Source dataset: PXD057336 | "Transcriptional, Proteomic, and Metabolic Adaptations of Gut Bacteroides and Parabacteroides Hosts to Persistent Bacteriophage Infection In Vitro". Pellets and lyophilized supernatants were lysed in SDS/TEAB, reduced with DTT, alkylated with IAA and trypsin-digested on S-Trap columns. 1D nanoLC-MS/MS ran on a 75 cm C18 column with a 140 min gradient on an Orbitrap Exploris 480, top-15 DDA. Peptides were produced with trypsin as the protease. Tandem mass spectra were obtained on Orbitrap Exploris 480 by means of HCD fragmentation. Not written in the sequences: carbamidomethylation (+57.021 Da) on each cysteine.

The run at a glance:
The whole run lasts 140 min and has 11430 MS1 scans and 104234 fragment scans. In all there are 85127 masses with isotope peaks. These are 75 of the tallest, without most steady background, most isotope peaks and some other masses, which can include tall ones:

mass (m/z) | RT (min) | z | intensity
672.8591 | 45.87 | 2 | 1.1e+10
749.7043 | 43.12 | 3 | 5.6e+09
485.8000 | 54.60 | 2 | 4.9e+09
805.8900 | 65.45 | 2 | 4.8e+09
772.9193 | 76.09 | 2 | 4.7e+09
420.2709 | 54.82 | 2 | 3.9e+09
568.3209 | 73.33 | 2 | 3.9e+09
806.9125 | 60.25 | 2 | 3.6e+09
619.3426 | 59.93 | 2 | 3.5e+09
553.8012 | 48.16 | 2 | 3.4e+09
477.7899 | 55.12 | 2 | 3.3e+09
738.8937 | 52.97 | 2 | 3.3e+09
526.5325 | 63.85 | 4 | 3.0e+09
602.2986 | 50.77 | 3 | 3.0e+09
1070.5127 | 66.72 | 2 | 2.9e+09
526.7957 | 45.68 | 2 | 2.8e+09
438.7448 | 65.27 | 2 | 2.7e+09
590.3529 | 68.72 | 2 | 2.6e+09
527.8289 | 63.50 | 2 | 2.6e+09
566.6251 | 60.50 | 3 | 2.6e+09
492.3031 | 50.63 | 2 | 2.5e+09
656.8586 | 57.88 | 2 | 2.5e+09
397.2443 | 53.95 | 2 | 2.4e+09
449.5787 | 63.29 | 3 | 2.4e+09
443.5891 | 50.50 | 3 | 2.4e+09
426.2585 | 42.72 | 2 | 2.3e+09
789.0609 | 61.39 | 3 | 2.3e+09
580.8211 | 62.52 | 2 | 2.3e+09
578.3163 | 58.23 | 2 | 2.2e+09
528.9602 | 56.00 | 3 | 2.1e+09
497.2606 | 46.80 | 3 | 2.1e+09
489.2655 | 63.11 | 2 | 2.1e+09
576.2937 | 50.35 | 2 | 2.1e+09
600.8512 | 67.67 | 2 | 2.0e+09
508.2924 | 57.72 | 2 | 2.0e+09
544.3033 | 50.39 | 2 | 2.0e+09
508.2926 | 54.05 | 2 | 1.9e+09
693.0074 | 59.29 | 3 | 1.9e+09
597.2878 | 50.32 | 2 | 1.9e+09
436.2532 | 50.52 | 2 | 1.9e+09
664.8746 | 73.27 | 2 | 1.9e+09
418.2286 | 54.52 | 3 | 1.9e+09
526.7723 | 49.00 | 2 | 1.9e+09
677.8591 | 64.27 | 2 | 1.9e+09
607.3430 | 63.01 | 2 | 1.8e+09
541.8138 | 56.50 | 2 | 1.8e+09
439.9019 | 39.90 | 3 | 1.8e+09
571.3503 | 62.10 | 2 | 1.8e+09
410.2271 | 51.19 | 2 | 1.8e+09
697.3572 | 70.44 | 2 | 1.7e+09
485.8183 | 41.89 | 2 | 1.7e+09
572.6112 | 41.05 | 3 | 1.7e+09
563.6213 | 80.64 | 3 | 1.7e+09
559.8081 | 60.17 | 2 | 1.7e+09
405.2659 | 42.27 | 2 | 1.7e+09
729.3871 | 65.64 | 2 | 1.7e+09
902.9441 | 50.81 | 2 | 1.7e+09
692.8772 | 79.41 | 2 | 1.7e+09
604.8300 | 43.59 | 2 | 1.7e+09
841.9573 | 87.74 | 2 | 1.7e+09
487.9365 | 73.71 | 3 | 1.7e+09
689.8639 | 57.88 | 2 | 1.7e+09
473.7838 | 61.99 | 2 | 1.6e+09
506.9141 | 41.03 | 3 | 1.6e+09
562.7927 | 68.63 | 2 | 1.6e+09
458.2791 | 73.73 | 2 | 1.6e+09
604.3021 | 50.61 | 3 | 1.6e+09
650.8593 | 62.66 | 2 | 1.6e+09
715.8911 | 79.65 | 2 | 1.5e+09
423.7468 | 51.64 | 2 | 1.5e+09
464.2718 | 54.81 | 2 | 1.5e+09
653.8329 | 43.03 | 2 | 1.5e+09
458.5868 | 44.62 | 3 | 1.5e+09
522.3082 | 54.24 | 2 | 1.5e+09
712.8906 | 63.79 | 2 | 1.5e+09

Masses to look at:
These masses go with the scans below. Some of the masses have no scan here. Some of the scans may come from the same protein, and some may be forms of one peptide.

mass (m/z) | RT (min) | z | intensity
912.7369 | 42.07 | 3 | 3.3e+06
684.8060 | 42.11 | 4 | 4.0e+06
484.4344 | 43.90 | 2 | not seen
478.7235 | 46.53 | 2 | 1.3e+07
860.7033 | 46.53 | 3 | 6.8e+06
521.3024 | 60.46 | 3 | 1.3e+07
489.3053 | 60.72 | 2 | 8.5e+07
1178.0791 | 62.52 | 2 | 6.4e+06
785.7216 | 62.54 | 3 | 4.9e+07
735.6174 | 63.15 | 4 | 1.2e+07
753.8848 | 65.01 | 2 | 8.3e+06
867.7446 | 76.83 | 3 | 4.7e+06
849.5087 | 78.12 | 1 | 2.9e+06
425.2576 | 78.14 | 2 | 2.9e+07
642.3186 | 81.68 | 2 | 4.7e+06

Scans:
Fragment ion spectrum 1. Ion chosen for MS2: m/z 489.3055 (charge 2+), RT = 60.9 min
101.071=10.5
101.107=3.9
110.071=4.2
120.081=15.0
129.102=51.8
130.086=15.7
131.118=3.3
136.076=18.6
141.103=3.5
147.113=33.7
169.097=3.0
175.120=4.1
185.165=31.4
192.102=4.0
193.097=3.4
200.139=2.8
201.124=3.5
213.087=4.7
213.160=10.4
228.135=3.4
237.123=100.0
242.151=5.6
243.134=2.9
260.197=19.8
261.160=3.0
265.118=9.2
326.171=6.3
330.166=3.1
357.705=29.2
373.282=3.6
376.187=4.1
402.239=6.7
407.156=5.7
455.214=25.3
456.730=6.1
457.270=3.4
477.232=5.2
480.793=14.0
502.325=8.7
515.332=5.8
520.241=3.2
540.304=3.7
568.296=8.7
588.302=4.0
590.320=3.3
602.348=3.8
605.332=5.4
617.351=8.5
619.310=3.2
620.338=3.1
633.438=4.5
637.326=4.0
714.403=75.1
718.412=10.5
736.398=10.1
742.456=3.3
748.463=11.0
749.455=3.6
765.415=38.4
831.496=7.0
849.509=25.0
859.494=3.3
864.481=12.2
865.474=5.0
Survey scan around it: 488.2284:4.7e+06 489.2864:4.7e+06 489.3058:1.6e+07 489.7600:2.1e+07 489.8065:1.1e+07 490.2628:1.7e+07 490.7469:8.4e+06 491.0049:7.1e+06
First choice: KTDLFILK
Conf.: 0.99
Protein: Aldose 1-epimerase (HMPREF2531_00769, A0A139LS41, Bacteroides intestinalis)
Peak labels:
a1: 101.107
imm. F: 120.081
y1-18: 129.102
y1-17: 130.086
y1: 147.113
y2: 260.197
internal TDL: 330.166
y3: 373.282
internal DLF: 376.187
internal TDLF: 477.232
precursor-17^2: 480.793
b5-17: 588.302
b5: 605.332
y5: 633.438
b6: 718.412
y6: 748.463
b7: 831.496
y7: 849.509

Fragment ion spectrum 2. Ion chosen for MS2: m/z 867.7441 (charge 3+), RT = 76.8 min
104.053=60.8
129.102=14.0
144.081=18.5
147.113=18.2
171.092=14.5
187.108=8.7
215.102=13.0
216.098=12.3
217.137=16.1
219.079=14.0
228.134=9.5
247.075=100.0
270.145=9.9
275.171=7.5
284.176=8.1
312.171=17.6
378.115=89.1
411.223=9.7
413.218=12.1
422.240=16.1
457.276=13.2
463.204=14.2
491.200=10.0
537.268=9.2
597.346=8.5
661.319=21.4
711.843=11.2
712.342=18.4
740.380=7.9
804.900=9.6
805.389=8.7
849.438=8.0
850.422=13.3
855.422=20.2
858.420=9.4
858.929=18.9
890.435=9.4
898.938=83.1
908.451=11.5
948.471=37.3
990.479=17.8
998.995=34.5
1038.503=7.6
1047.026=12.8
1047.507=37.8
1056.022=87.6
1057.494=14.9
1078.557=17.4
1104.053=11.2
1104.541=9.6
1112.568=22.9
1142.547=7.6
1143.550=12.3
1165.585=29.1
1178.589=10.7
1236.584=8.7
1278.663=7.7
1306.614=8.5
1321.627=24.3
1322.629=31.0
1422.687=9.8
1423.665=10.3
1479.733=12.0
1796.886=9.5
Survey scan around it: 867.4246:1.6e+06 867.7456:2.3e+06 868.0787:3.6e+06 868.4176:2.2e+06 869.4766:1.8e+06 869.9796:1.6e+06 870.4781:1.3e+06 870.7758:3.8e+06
First choice: MDMINTVSTESNLSGLNKEDFQK
Conf.: 0.99
Protein: Aldose 1-epimerase (HMPREF2531_00769, A0A139LS41, Bacteroides intestinalis)
Peak labels:
imm. M: 104.053
y1-18: 129.102
y1: 147.113
internal VS: 187.108
internal NT: 216.098
a2: 219.079
internal IN: 228.134
b2: 247.075
y2: 275.171
b3: 378.115
y3: 422.240
a4: 463.204
b4: 491.200
y4: 537.268
y13^2: 740.380
y14^2: 804.900
y15^2: 855.422
y7-18: 890.435
y16^2: 898.938
y7: 908.451
y17^2: 948.471
y18-17^2: 990.479
y18^2: 998.995
y19-17^2: 1047.507
y19^2: 1056.022
y9: 1078.557
y20-17^2: 1104.053
y20^2: 1112.568
y10: 1165.585
y11: 1278.663
y13: 1479.733
y16: 1796.886

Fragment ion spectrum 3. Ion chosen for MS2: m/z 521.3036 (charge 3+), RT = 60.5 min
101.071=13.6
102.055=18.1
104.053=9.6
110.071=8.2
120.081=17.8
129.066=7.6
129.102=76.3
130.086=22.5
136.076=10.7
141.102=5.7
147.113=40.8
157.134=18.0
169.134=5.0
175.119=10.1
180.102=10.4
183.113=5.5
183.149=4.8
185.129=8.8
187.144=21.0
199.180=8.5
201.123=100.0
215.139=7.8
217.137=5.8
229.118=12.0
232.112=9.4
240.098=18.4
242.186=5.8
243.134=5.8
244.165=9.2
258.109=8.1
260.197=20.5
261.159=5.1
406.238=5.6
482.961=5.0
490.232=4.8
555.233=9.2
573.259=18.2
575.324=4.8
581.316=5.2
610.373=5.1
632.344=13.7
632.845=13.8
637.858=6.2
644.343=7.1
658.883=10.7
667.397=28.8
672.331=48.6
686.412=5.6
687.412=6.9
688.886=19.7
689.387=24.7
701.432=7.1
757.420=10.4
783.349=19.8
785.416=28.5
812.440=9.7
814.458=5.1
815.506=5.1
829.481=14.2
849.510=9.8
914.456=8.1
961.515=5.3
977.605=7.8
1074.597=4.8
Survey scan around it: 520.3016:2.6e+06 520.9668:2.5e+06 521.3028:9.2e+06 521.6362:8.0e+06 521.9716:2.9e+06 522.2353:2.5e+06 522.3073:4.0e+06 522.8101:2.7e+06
Against scan 1, the neutral mass is about 584.29 Da heavier. Recurring here: scan 1's y1, y2 and y7.
First choice: DINNKKTDLFILK
Conf.: 0.99
Protein: Aldose 1-epimerase (HMPREF2531_00769, A0A139LS41, Bacteroides intestinalis)
Peak labels:
imm. F: 120.081
y1-18: 129.102
y1-17: 130.086
y1: 147.113
y3^2: 187.144
a2: 201.123
b2: 229.118
y2-18: 242.186
y2: 260.197
y12^3: 482.961
y10^2: 610.373
y11-17^2: 658.883
y11^2: 667.397
y7: 849.510
y8: 977.605

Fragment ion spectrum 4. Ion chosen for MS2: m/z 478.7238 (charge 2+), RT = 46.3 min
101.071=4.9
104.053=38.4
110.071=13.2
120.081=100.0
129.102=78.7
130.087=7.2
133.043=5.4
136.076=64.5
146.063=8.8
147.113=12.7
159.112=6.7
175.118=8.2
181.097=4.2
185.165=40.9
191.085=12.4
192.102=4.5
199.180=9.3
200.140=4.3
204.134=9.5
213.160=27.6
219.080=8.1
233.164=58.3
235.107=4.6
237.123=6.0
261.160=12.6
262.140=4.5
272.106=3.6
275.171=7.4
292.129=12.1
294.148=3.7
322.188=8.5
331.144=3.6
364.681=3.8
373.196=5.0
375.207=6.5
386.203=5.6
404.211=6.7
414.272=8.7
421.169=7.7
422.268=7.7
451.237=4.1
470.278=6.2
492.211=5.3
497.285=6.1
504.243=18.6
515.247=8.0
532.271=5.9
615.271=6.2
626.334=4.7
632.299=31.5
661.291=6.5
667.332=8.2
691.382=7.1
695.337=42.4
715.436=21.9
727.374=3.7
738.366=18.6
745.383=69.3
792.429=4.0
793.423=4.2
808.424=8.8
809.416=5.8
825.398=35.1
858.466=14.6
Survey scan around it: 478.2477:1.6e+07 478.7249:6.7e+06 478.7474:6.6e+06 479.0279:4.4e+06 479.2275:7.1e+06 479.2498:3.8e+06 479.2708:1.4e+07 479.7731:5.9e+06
First choice: MSAYELDK
Conf.: 0.95
Protein: DUF4270 domain-containing protein (DWZ32_19230, A0AB37M7U6, Bacteroides intestinalis)
Peak labels:
imm. M: 104.053
y1-18: 129.102
y1-17: 130.087
imm. Y: 136.076
y1: 147.113
a2: 191.085
b2: 219.080
y2: 262.140
b3-18: 272.106
y5: 667.332
y6: 738.366
y7: 825.398

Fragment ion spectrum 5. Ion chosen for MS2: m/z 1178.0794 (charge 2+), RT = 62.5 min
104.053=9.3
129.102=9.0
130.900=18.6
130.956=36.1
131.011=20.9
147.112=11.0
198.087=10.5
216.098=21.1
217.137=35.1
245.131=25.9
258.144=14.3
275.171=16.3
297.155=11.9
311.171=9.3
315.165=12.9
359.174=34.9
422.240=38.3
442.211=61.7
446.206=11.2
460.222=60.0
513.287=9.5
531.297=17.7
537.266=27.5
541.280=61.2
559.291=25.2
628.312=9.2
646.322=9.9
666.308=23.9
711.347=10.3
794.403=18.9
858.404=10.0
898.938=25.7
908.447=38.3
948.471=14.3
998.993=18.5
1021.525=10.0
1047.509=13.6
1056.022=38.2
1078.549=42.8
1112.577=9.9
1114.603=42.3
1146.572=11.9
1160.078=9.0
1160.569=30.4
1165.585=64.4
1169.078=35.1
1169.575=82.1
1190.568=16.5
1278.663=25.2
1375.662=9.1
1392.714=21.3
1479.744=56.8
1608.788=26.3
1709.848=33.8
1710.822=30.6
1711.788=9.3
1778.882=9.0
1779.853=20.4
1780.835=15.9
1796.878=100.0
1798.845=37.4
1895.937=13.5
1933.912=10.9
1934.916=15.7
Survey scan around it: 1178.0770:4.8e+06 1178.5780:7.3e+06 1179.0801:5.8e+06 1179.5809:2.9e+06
Compared with scan 2, the neutral mass is about 246.07 Da lighter. Shared peaks include that scan's y10, y11, y13, y16, y16^2, y17^2, y18^2 and y19^2. Shifted by that mass: scan 2's b4 to 245.131 (b2 here).
First choice: MINTVSTESNLSGLNKEDFQK
Conf.: 0.99
Protein: Aldose 1-epimerase (HMPREF2531_00769, A0A139LS41, Bacteroides intestinalis)
Peak labels:
imm. M: 104.053
y1-18: 129.102
y1: 147.112
internal NT-18: 198.087
internal NT: 216.098
a2: 217.137
b2: 245.131
y2-17: 258.144
y2: 275.171
internal NTV-18: 297.155
internal NTV: 315.165
b3: 359.174
y3: 422.240
b4-18: 442.211
b4: 460.222
a5: 531.297
y4: 537.266
b5-18: 541.280
b5: 559.291
b6-18: 628.312
b6: 646.322
y5: 666.308
y6: 794.403
b8-18: 858.404
y16^2: 898.938
y7: 908.447
y17^2: 948.471
y18^2: 998.993
y8: 1021.525
y19-17^2: 1047.509
y19^2: 1056.022
y9: 1078.549
y10: 1165.585
precursor-18^2: 1169.078
precursor-18^2 M+1: 1169.575
b11: 1190.568
y11: 1278.663
y12: 1392.714
y13: 1479.744
y14: 1608.788
y16-17: 1779.853
y16: 1796.878
y17: 1895.937
b18: 1933.912
b18 M+1: 1934.916

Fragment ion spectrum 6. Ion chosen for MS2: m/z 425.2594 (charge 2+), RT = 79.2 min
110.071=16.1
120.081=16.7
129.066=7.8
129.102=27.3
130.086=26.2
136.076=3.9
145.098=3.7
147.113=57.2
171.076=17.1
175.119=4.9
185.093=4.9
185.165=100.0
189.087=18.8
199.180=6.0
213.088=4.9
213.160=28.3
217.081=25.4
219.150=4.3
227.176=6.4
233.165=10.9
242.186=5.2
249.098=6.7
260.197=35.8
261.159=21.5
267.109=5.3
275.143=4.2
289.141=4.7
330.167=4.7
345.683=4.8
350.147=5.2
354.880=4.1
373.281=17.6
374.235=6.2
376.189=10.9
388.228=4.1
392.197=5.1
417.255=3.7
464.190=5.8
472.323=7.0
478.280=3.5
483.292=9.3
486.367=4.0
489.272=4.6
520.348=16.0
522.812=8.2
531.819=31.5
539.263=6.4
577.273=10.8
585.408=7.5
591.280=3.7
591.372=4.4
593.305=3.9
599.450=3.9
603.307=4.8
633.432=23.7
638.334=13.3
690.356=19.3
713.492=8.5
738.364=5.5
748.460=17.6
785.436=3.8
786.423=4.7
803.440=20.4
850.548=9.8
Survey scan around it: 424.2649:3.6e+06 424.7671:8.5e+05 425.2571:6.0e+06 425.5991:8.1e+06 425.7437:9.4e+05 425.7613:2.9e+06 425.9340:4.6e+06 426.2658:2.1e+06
Compared with scan 1, this peptide measures about 128.09 Da lighter. Recurring here: scan 1's y1, y2, y3, y5 and y6.
First choice: TDLFILK
Conf.: 0.99
Protein: Aldose 1-epimerase (HMPREF2531_00769, A0A139LS41, Bacteroides intestinalis)
Peak labels:
imm. F: 120.081
y1-18: 129.102
y1-17: 130.086
y1: 147.113
a2: 189.087
b2: 217.081
y2-18: 242.186
y2: 260.197
b3: 330.167
y3: 373.281
internal DLF: 376.189
internal DLFI: 489.272
y4: 520.348
y5: 633.432
y6: 748.460
Another precursor seems to contribute: VLPDHNLLLIK/3 at m/z 425.60, with b2 213.160, y4 486.367, y5 599.450, y6 713.492, y7 850.548

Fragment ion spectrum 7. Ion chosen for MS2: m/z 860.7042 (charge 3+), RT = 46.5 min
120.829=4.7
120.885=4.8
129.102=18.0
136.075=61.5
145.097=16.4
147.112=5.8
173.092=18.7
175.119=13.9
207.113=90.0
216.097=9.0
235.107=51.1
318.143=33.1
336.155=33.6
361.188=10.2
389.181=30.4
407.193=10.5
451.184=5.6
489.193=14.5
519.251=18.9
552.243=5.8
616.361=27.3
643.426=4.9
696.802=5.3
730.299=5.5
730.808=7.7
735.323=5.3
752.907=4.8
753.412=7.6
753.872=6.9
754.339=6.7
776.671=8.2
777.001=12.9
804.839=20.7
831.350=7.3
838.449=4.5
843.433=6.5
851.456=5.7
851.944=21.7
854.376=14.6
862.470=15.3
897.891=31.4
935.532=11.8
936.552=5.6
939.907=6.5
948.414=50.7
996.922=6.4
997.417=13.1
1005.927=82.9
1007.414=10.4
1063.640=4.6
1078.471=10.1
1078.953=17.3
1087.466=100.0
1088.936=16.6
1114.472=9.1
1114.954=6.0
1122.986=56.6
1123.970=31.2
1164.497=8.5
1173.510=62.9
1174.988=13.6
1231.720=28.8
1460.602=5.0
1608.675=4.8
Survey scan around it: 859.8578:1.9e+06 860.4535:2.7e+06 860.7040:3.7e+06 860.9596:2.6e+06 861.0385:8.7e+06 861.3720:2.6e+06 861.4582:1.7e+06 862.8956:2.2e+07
First choice: AYTAYDTSVTDEERNETDSNGNK
Conf.: 0.99
Protein: DUF4270 domain-containing protein (DWZ32_19230, A0AB37M7U6, Bacteroides intestinalis)
Peak labels:
y1-18: 129.102
imm. Y: 136.075
internal TA-28: 145.097
y1: 147.112
internal TA: 173.092
a2: 207.113
b2: 235.107
b3-18: 318.143
b3: 336.155
b4-18: 389.181
b4: 407.193
internal TAYD: 451.184
y5: 519.251
b5-18: 552.243
y12^2: 696.802
y7: 735.323
y14^2: 804.839
y15^2: 854.376
y16^2: 897.891
y17-17^2: 939.907
y17^2: 948.414
y18-18^2: 996.922
y18-17^2: 997.417
y18^2: 1005.927
y19-17^2: 1078.953
y19^2: 1087.466
y20-17^2: 1114.472
y20^2: 1122.986
y21-18^2: 1164.497
y21^2: 1173.510
y14: 1608.675

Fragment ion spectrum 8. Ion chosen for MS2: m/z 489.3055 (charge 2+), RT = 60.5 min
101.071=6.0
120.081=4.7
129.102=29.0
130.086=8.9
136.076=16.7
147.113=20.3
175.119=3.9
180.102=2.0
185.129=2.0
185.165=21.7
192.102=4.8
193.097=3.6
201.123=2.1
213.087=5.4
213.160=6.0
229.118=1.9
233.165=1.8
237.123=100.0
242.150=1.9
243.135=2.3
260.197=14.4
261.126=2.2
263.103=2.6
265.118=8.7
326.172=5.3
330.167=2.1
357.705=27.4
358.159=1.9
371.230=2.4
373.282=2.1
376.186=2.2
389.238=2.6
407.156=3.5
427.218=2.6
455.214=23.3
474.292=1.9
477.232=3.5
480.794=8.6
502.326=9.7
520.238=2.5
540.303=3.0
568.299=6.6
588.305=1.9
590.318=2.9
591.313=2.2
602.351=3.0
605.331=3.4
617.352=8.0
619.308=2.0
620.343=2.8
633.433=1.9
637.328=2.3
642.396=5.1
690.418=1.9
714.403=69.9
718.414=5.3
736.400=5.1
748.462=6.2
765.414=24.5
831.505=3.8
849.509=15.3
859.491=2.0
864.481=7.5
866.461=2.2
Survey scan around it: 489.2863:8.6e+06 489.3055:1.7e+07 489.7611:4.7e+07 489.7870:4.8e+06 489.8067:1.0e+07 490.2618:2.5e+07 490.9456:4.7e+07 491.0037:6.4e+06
Same precursor as scan 1 and at about the same time. Shared peaks include scan 1's b6, b7, y1, y2, y3, y5, y6 and y7.
First choice: KTDLFILK
Conf.: 0.99
Protein: Aldose 1-epimerase (HMPREF2531_00769, A0A139LS41, Bacteroides intestinalis)
Peak labels:
imm. F: 120.081
y1-18: 129.102
y1-17: 130.086
y1: 147.113
y2: 260.197
y3: 373.282
precursor-17^2: 480.794
b5-17: 588.305
b5: 605.331
y5: 633.433
a6: 690.418
b6: 718.414
y6: 748.462
b7: 831.505
y7: 849.509
Another precursor seems to contribute: TYPDLEIK/2 at m/z 489.76, with b2 265.118, y3 389.238, y4 502.326, y5 617.352, y6 714.403

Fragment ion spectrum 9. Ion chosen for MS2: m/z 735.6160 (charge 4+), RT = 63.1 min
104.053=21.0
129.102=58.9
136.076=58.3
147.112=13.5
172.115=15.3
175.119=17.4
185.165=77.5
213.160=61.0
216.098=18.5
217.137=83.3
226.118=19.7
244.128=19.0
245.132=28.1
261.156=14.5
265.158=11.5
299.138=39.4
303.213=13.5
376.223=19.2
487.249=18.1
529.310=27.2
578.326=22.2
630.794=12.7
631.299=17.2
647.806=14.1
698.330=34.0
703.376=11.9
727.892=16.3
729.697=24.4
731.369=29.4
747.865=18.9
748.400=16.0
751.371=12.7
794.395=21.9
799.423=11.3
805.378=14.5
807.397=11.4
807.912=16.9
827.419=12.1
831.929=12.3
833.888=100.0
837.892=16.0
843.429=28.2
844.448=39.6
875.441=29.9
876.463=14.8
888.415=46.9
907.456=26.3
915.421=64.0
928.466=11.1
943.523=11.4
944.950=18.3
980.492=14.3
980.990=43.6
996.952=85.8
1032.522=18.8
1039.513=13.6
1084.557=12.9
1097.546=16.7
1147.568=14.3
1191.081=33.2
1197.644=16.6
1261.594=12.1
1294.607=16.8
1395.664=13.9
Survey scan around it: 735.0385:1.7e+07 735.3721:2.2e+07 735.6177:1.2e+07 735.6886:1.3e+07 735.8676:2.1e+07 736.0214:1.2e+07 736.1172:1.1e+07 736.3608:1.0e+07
Compared with scan 5, the neutral mass is about 584.29 Da heavier. Shared peaks include that scan's b2 and y1. Moved by the same mass, divided by the ion's charge: that scan's y16^2 to 1191.081 (y21^2 here).
First choice: MINTVSTESNLSGLNKEDFQKDINNK
Conf.: 0.90
Protein: Aldose 1-epimerase (HMPREF2531_00769, A0A139LS41, Bacteroides intestinalis)
Peak labels:
imm. M: 104.053
y1-18: 129.102
y1: 147.112
a2: 217.137
y2-17: 244.128
b2: 245.132
y2: 261.156
y21^3: 794.395
y22^3: 827.419
y14^2: 831.929
y15^2: 875.441
y17-17^2: 980.492
y18^2: 1032.522
y20^2: 1147.568
y21^2: 1191.081
Another precursor seems to contribute: DKFQAINEANEVLSDPEKR/3 at m/z 735.04, with y1 175.119, y2 303.213, y4 529.310, b6 703.376, y6 731.369, y7 844.448, y8 943.523

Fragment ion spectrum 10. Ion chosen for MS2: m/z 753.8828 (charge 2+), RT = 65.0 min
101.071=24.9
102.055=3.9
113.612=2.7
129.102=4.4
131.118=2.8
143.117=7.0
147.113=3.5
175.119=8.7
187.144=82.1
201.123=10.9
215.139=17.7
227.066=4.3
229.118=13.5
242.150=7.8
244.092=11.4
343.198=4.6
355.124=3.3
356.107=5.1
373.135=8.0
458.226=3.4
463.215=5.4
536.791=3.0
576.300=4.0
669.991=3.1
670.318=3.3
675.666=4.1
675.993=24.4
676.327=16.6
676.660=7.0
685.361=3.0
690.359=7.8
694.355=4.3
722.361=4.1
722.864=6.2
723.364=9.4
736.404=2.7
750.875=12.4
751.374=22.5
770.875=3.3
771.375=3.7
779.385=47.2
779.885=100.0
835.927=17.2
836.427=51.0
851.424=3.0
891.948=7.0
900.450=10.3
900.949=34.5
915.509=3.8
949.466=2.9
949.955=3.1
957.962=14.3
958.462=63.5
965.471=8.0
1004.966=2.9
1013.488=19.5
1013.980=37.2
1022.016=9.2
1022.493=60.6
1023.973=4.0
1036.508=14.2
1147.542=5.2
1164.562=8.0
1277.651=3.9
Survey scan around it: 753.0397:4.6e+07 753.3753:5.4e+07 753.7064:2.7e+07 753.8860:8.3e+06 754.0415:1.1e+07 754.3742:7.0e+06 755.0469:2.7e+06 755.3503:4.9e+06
First choice: EVIQANQFLNSDK picked at isotope +1
Conf.: 0.90
Protein: DUF4270 domain-containing protein (DWZ32_19230, A0AB37M7U6, Bacteroides intestinalis)
Peak labels:
imm. Q: 101.071
a1: 102.055
y1-18: 129.102
y1: 147.113
a2: 201.123
b2: 229.118
y4: 463.215
y5: 576.300
y6: 723.364
y7: 851.424
y8: 965.471
y9: 1036.508
y10-17: 1147.542
y10: 1164.562
y11: 1277.651

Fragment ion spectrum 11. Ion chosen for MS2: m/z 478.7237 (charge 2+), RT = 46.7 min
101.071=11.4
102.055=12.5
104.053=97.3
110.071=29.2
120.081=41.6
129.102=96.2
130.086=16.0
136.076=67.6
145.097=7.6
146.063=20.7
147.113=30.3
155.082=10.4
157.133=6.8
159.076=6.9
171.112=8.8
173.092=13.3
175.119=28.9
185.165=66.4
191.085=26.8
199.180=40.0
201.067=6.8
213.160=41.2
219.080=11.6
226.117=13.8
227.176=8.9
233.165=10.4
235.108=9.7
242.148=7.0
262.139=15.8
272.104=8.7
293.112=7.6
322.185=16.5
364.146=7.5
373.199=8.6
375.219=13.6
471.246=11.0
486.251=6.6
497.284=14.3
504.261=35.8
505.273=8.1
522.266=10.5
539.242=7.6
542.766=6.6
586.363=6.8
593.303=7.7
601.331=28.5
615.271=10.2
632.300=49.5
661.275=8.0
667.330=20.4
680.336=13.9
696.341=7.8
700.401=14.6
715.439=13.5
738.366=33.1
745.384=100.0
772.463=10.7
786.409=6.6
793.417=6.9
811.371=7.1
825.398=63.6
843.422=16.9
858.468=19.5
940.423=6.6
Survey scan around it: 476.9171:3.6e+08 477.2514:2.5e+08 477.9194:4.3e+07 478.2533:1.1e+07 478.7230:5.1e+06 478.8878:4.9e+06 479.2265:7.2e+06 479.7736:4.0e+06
Same precursor as scan 4 and at about the same time. Recurring here: scan 4's b2, y1, y2, y5, y6 and y7.
First choice: MSAYELDK
Conf.: 0.99
Protein: DUF4270 domain-containing protein (DWZ32_19230, A0AB37M7U6, Bacteroides intestinalis)
Peak labels:
imm. E: 102.055
imm. M: 104.053
y1-18: 129.102
y1-17: 130.086
imm. Y: 136.076
y1: 147.113
a2: 191.085
b2-18: 201.067
b2: 219.080
y2: 262.139
b3-18: 272.104
y4-18: 486.251
y4: 504.261
y5: 667.330
y6: 738.366
y7: 825.398
Another precursor seems to contribute: IPM(ox)HEMSAAEFR/3 at m/z 478.89, with y1 175.119, y2 322.185, y4 522.266, y5 593.303, y6 680.336, y7 811.371, y8 940.423

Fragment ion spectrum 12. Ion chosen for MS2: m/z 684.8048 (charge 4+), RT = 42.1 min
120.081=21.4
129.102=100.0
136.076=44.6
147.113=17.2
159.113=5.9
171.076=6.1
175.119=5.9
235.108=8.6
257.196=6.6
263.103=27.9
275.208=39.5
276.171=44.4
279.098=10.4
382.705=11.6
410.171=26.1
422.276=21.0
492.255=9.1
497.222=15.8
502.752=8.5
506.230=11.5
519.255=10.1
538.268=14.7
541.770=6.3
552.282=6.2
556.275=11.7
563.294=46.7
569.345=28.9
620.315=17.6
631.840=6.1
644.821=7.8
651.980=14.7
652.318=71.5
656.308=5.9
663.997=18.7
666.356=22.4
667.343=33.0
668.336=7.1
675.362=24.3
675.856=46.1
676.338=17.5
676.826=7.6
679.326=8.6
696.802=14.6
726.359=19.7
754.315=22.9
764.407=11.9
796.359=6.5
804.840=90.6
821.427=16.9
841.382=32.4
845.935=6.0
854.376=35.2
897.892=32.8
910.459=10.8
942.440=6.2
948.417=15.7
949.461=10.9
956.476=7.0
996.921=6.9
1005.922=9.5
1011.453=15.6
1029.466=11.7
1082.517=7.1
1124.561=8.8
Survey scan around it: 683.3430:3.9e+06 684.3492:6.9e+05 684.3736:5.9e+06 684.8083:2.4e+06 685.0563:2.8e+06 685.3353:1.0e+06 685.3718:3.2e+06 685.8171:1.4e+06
Compared with scan 7, this peptide measures about 156.10 Da heavier. Recurring here: that scan's y1, y5, y12^2, y14^2, y15^2, y16^2, y17^2 and y18^2. Shifted by that mass: that scan's b3 to 492.255 (b4 here), b4 to 563.294 (b5 here).
First choice: RAYTAYDTSVTDEERNETDSNGNK
Conf.: 0.90
Protein: DUF4270 domain-containing protein (DWZ32_19230, A0AB37M7U6, Bacteroides intestinalis)
Peak labels:
y1-18: 129.102
imm. Y: 136.076
y1: 147.113
b4: 492.255
b9-18^2: 506.230
y5: 519.255
b5: 563.294
y12^2: 696.802
b6: 726.359
y13^2: 754.315
y14^2: 804.840
b7: 841.382
y15^2: 854.376
y16^2: 897.892
b8: 942.440
y17^2: 948.417
y18-18^2: 996.921
y18^2: 1005.922
b9-18: 1011.453
b9: 1029.466

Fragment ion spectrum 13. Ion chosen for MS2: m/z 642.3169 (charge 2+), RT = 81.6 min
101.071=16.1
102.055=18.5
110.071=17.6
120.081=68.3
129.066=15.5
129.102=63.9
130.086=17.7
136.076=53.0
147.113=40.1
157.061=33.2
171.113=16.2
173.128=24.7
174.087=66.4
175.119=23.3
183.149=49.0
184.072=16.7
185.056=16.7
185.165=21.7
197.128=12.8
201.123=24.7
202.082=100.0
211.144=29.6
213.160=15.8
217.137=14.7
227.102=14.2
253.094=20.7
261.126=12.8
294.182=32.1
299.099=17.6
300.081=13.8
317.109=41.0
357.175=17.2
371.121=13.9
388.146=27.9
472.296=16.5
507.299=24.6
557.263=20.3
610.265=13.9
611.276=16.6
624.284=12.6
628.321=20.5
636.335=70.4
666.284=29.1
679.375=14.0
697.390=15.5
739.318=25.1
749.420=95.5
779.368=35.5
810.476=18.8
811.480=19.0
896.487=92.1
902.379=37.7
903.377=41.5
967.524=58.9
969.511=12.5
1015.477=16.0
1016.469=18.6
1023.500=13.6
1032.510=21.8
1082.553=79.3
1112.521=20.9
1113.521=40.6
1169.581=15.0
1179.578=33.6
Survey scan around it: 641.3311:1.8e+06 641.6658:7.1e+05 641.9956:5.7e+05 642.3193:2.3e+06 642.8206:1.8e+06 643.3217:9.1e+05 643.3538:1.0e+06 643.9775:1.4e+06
First choice: NSDAFIENVFK
Conf.: 0.99
Protein: DUF4270 domain-containing protein (DWZ32_19230, A0AB37M7U6, Bacteroides intestinalis)
Peak labels:
imm. E: 102.055
imm. F: 120.081
y1-18: 129.102
y1-17: 130.086
y1: 147.113
a2: 174.087
b2-18: 184.072
b2-17: 185.056
b2: 202.082
y2: 294.182
b3-18: 299.099
b3-17: 300.081
b3: 317.109
internal IEN: 357.175
b4-17: 371.121
b4: 388.146
y5: 636.335
y6: 749.420
y7: 896.487
y8: 967.524
y9: 1082.553
y10: 1169.581

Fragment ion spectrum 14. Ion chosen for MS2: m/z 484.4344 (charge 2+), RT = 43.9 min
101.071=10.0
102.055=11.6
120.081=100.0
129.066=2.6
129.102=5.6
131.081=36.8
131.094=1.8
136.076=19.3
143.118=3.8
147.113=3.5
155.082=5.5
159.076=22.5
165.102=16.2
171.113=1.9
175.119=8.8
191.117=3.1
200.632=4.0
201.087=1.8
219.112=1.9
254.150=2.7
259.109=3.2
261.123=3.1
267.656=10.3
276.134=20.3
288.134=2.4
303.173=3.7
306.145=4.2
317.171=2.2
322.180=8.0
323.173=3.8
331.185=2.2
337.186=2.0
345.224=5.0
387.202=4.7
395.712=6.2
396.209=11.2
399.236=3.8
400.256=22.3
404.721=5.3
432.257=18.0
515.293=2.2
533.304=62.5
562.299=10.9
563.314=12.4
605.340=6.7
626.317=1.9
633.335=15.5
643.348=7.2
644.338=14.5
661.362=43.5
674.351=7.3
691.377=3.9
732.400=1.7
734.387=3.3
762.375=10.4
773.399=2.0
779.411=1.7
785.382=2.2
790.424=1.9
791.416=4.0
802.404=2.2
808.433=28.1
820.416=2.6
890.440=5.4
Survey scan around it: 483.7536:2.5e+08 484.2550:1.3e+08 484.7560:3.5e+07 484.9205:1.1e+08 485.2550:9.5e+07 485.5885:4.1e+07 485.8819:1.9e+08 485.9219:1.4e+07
First choice: none found
A peptide near this m/z would explain some peaks: IREYAEQYPGVK/3 at m/z 484.92, with y1 147.113, b3 399.236, y4 400.256, b4 562.299, b5 633.335, y6 691.377, b6 762.375, y7 820.416, b7 890.440

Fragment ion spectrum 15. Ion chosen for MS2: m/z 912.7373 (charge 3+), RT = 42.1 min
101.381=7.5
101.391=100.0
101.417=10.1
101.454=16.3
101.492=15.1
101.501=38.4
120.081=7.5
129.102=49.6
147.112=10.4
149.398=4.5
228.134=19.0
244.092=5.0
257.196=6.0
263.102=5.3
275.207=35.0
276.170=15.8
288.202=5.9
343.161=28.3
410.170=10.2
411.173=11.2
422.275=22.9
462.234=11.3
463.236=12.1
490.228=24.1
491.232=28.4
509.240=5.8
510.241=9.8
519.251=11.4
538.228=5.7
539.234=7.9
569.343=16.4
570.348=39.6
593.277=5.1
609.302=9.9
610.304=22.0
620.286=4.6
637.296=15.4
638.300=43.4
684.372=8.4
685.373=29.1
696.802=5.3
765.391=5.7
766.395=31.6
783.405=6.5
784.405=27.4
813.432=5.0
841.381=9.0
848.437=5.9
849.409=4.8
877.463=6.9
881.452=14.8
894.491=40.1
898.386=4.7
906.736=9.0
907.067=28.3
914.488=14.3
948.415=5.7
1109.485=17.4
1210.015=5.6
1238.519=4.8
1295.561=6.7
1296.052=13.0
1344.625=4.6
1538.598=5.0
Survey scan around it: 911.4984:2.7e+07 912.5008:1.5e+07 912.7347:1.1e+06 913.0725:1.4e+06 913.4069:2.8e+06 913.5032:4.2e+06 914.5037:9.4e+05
The same neutral mass as scan 12, in a different charge state and at about the same time. Shared peaks include scan 12's b7, y1, y5, y12^2 and y17^2.
First choice: RAYTAYDTSVTDEERNETDSNGNK
Conf.: 0.90
Protein: DUF4270 domain-containing protein (DWZ32_19230, A0AB37M7U6, Bacteroides intestinalis)
Peak labels:
y1-18: 129.102
y1: 147.112
y5: 519.251
y12^2: 696.802
b7: 841.381
precursor-18^3: 906.736
precursor-17^3: 907.067
y17^2: 948.415
b19^2: 1109.485
b21^2: 1210.015
b22^2: 1238.519
b23^2: 1295.561
b23^2 M+1: 1296.052

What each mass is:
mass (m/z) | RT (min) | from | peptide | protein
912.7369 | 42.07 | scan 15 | RAYTAYDTSVTDEERNETDSNGNK | DUF4270 domain-containing protein (A0AB37M7U6)
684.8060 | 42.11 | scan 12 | RAYTAYDTSVTDEERNETDSNGNK | DUF4270 domain-containing protein (A0AB37M7U6)
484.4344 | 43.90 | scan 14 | not assigned | -
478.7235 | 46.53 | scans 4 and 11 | MSAYELDK | DUF4270 domain-containing protein (A0AB37M7U6)
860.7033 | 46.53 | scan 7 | AYTAYDTSVTDEERNETDSNGNK | DUF4270 domain-containing protein (A0AB37M7U6)
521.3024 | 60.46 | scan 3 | DINNKKTDLFILK | Aldose 1-epimerase (A0A139LS41)
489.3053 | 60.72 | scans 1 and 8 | KTDLFILK | Aldose 1-epimerase (A0A139LS41)
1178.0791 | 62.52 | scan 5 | MINTVSTESNLSGLNKEDFQK | Aldose 1-epimerase (A0A139LS41)
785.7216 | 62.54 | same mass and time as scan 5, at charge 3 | MINTVSTESNLSGLNKEDFQK | Aldose 1-epimerase (A0A139LS41)
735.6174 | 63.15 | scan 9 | MINTVSTESNLSGLNKEDFQKDINNK | Aldose 1-epimerase (A0A139LS41)
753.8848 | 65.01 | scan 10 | EVIQANQFLNSDK picked at isotope +1 | DUF4270 domain-containing protein (A0AB37M7U6)
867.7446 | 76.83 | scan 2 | MDMINTVSTESNLSGLNKEDFQK | Aldose 1-epimerase (A0A139LS41)
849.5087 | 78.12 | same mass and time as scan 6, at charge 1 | TDLFILK | Aldose 1-epimerase (A0A139LS41)
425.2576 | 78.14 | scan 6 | TDLFILK | Aldose 1-epimerase (A0A139LS41)
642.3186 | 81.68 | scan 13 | NSDAFIENVFK | DUF4270 domain-containing protein (A0AB37M7U6)

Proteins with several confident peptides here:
- Scans 1, 2, 3, 5, 6, 8 and 9: 6 peptides of Aldose 1-epimerase (HMPREF2531_00769, A0A139LS41, Bacteroides intestinalis). These scans cover residues 1-36 of its 367 residues.
- Scans 4, 7, 10, 11, 12, 13 and 15: 5 peptides of DUF4270 domain-containing protein (DWZ32_19230, A0AB37M7U6, Bacteroides intestinalis). These scans cover residues 133-140, 169-192, 224-234 and 298-310 of its 516 residues.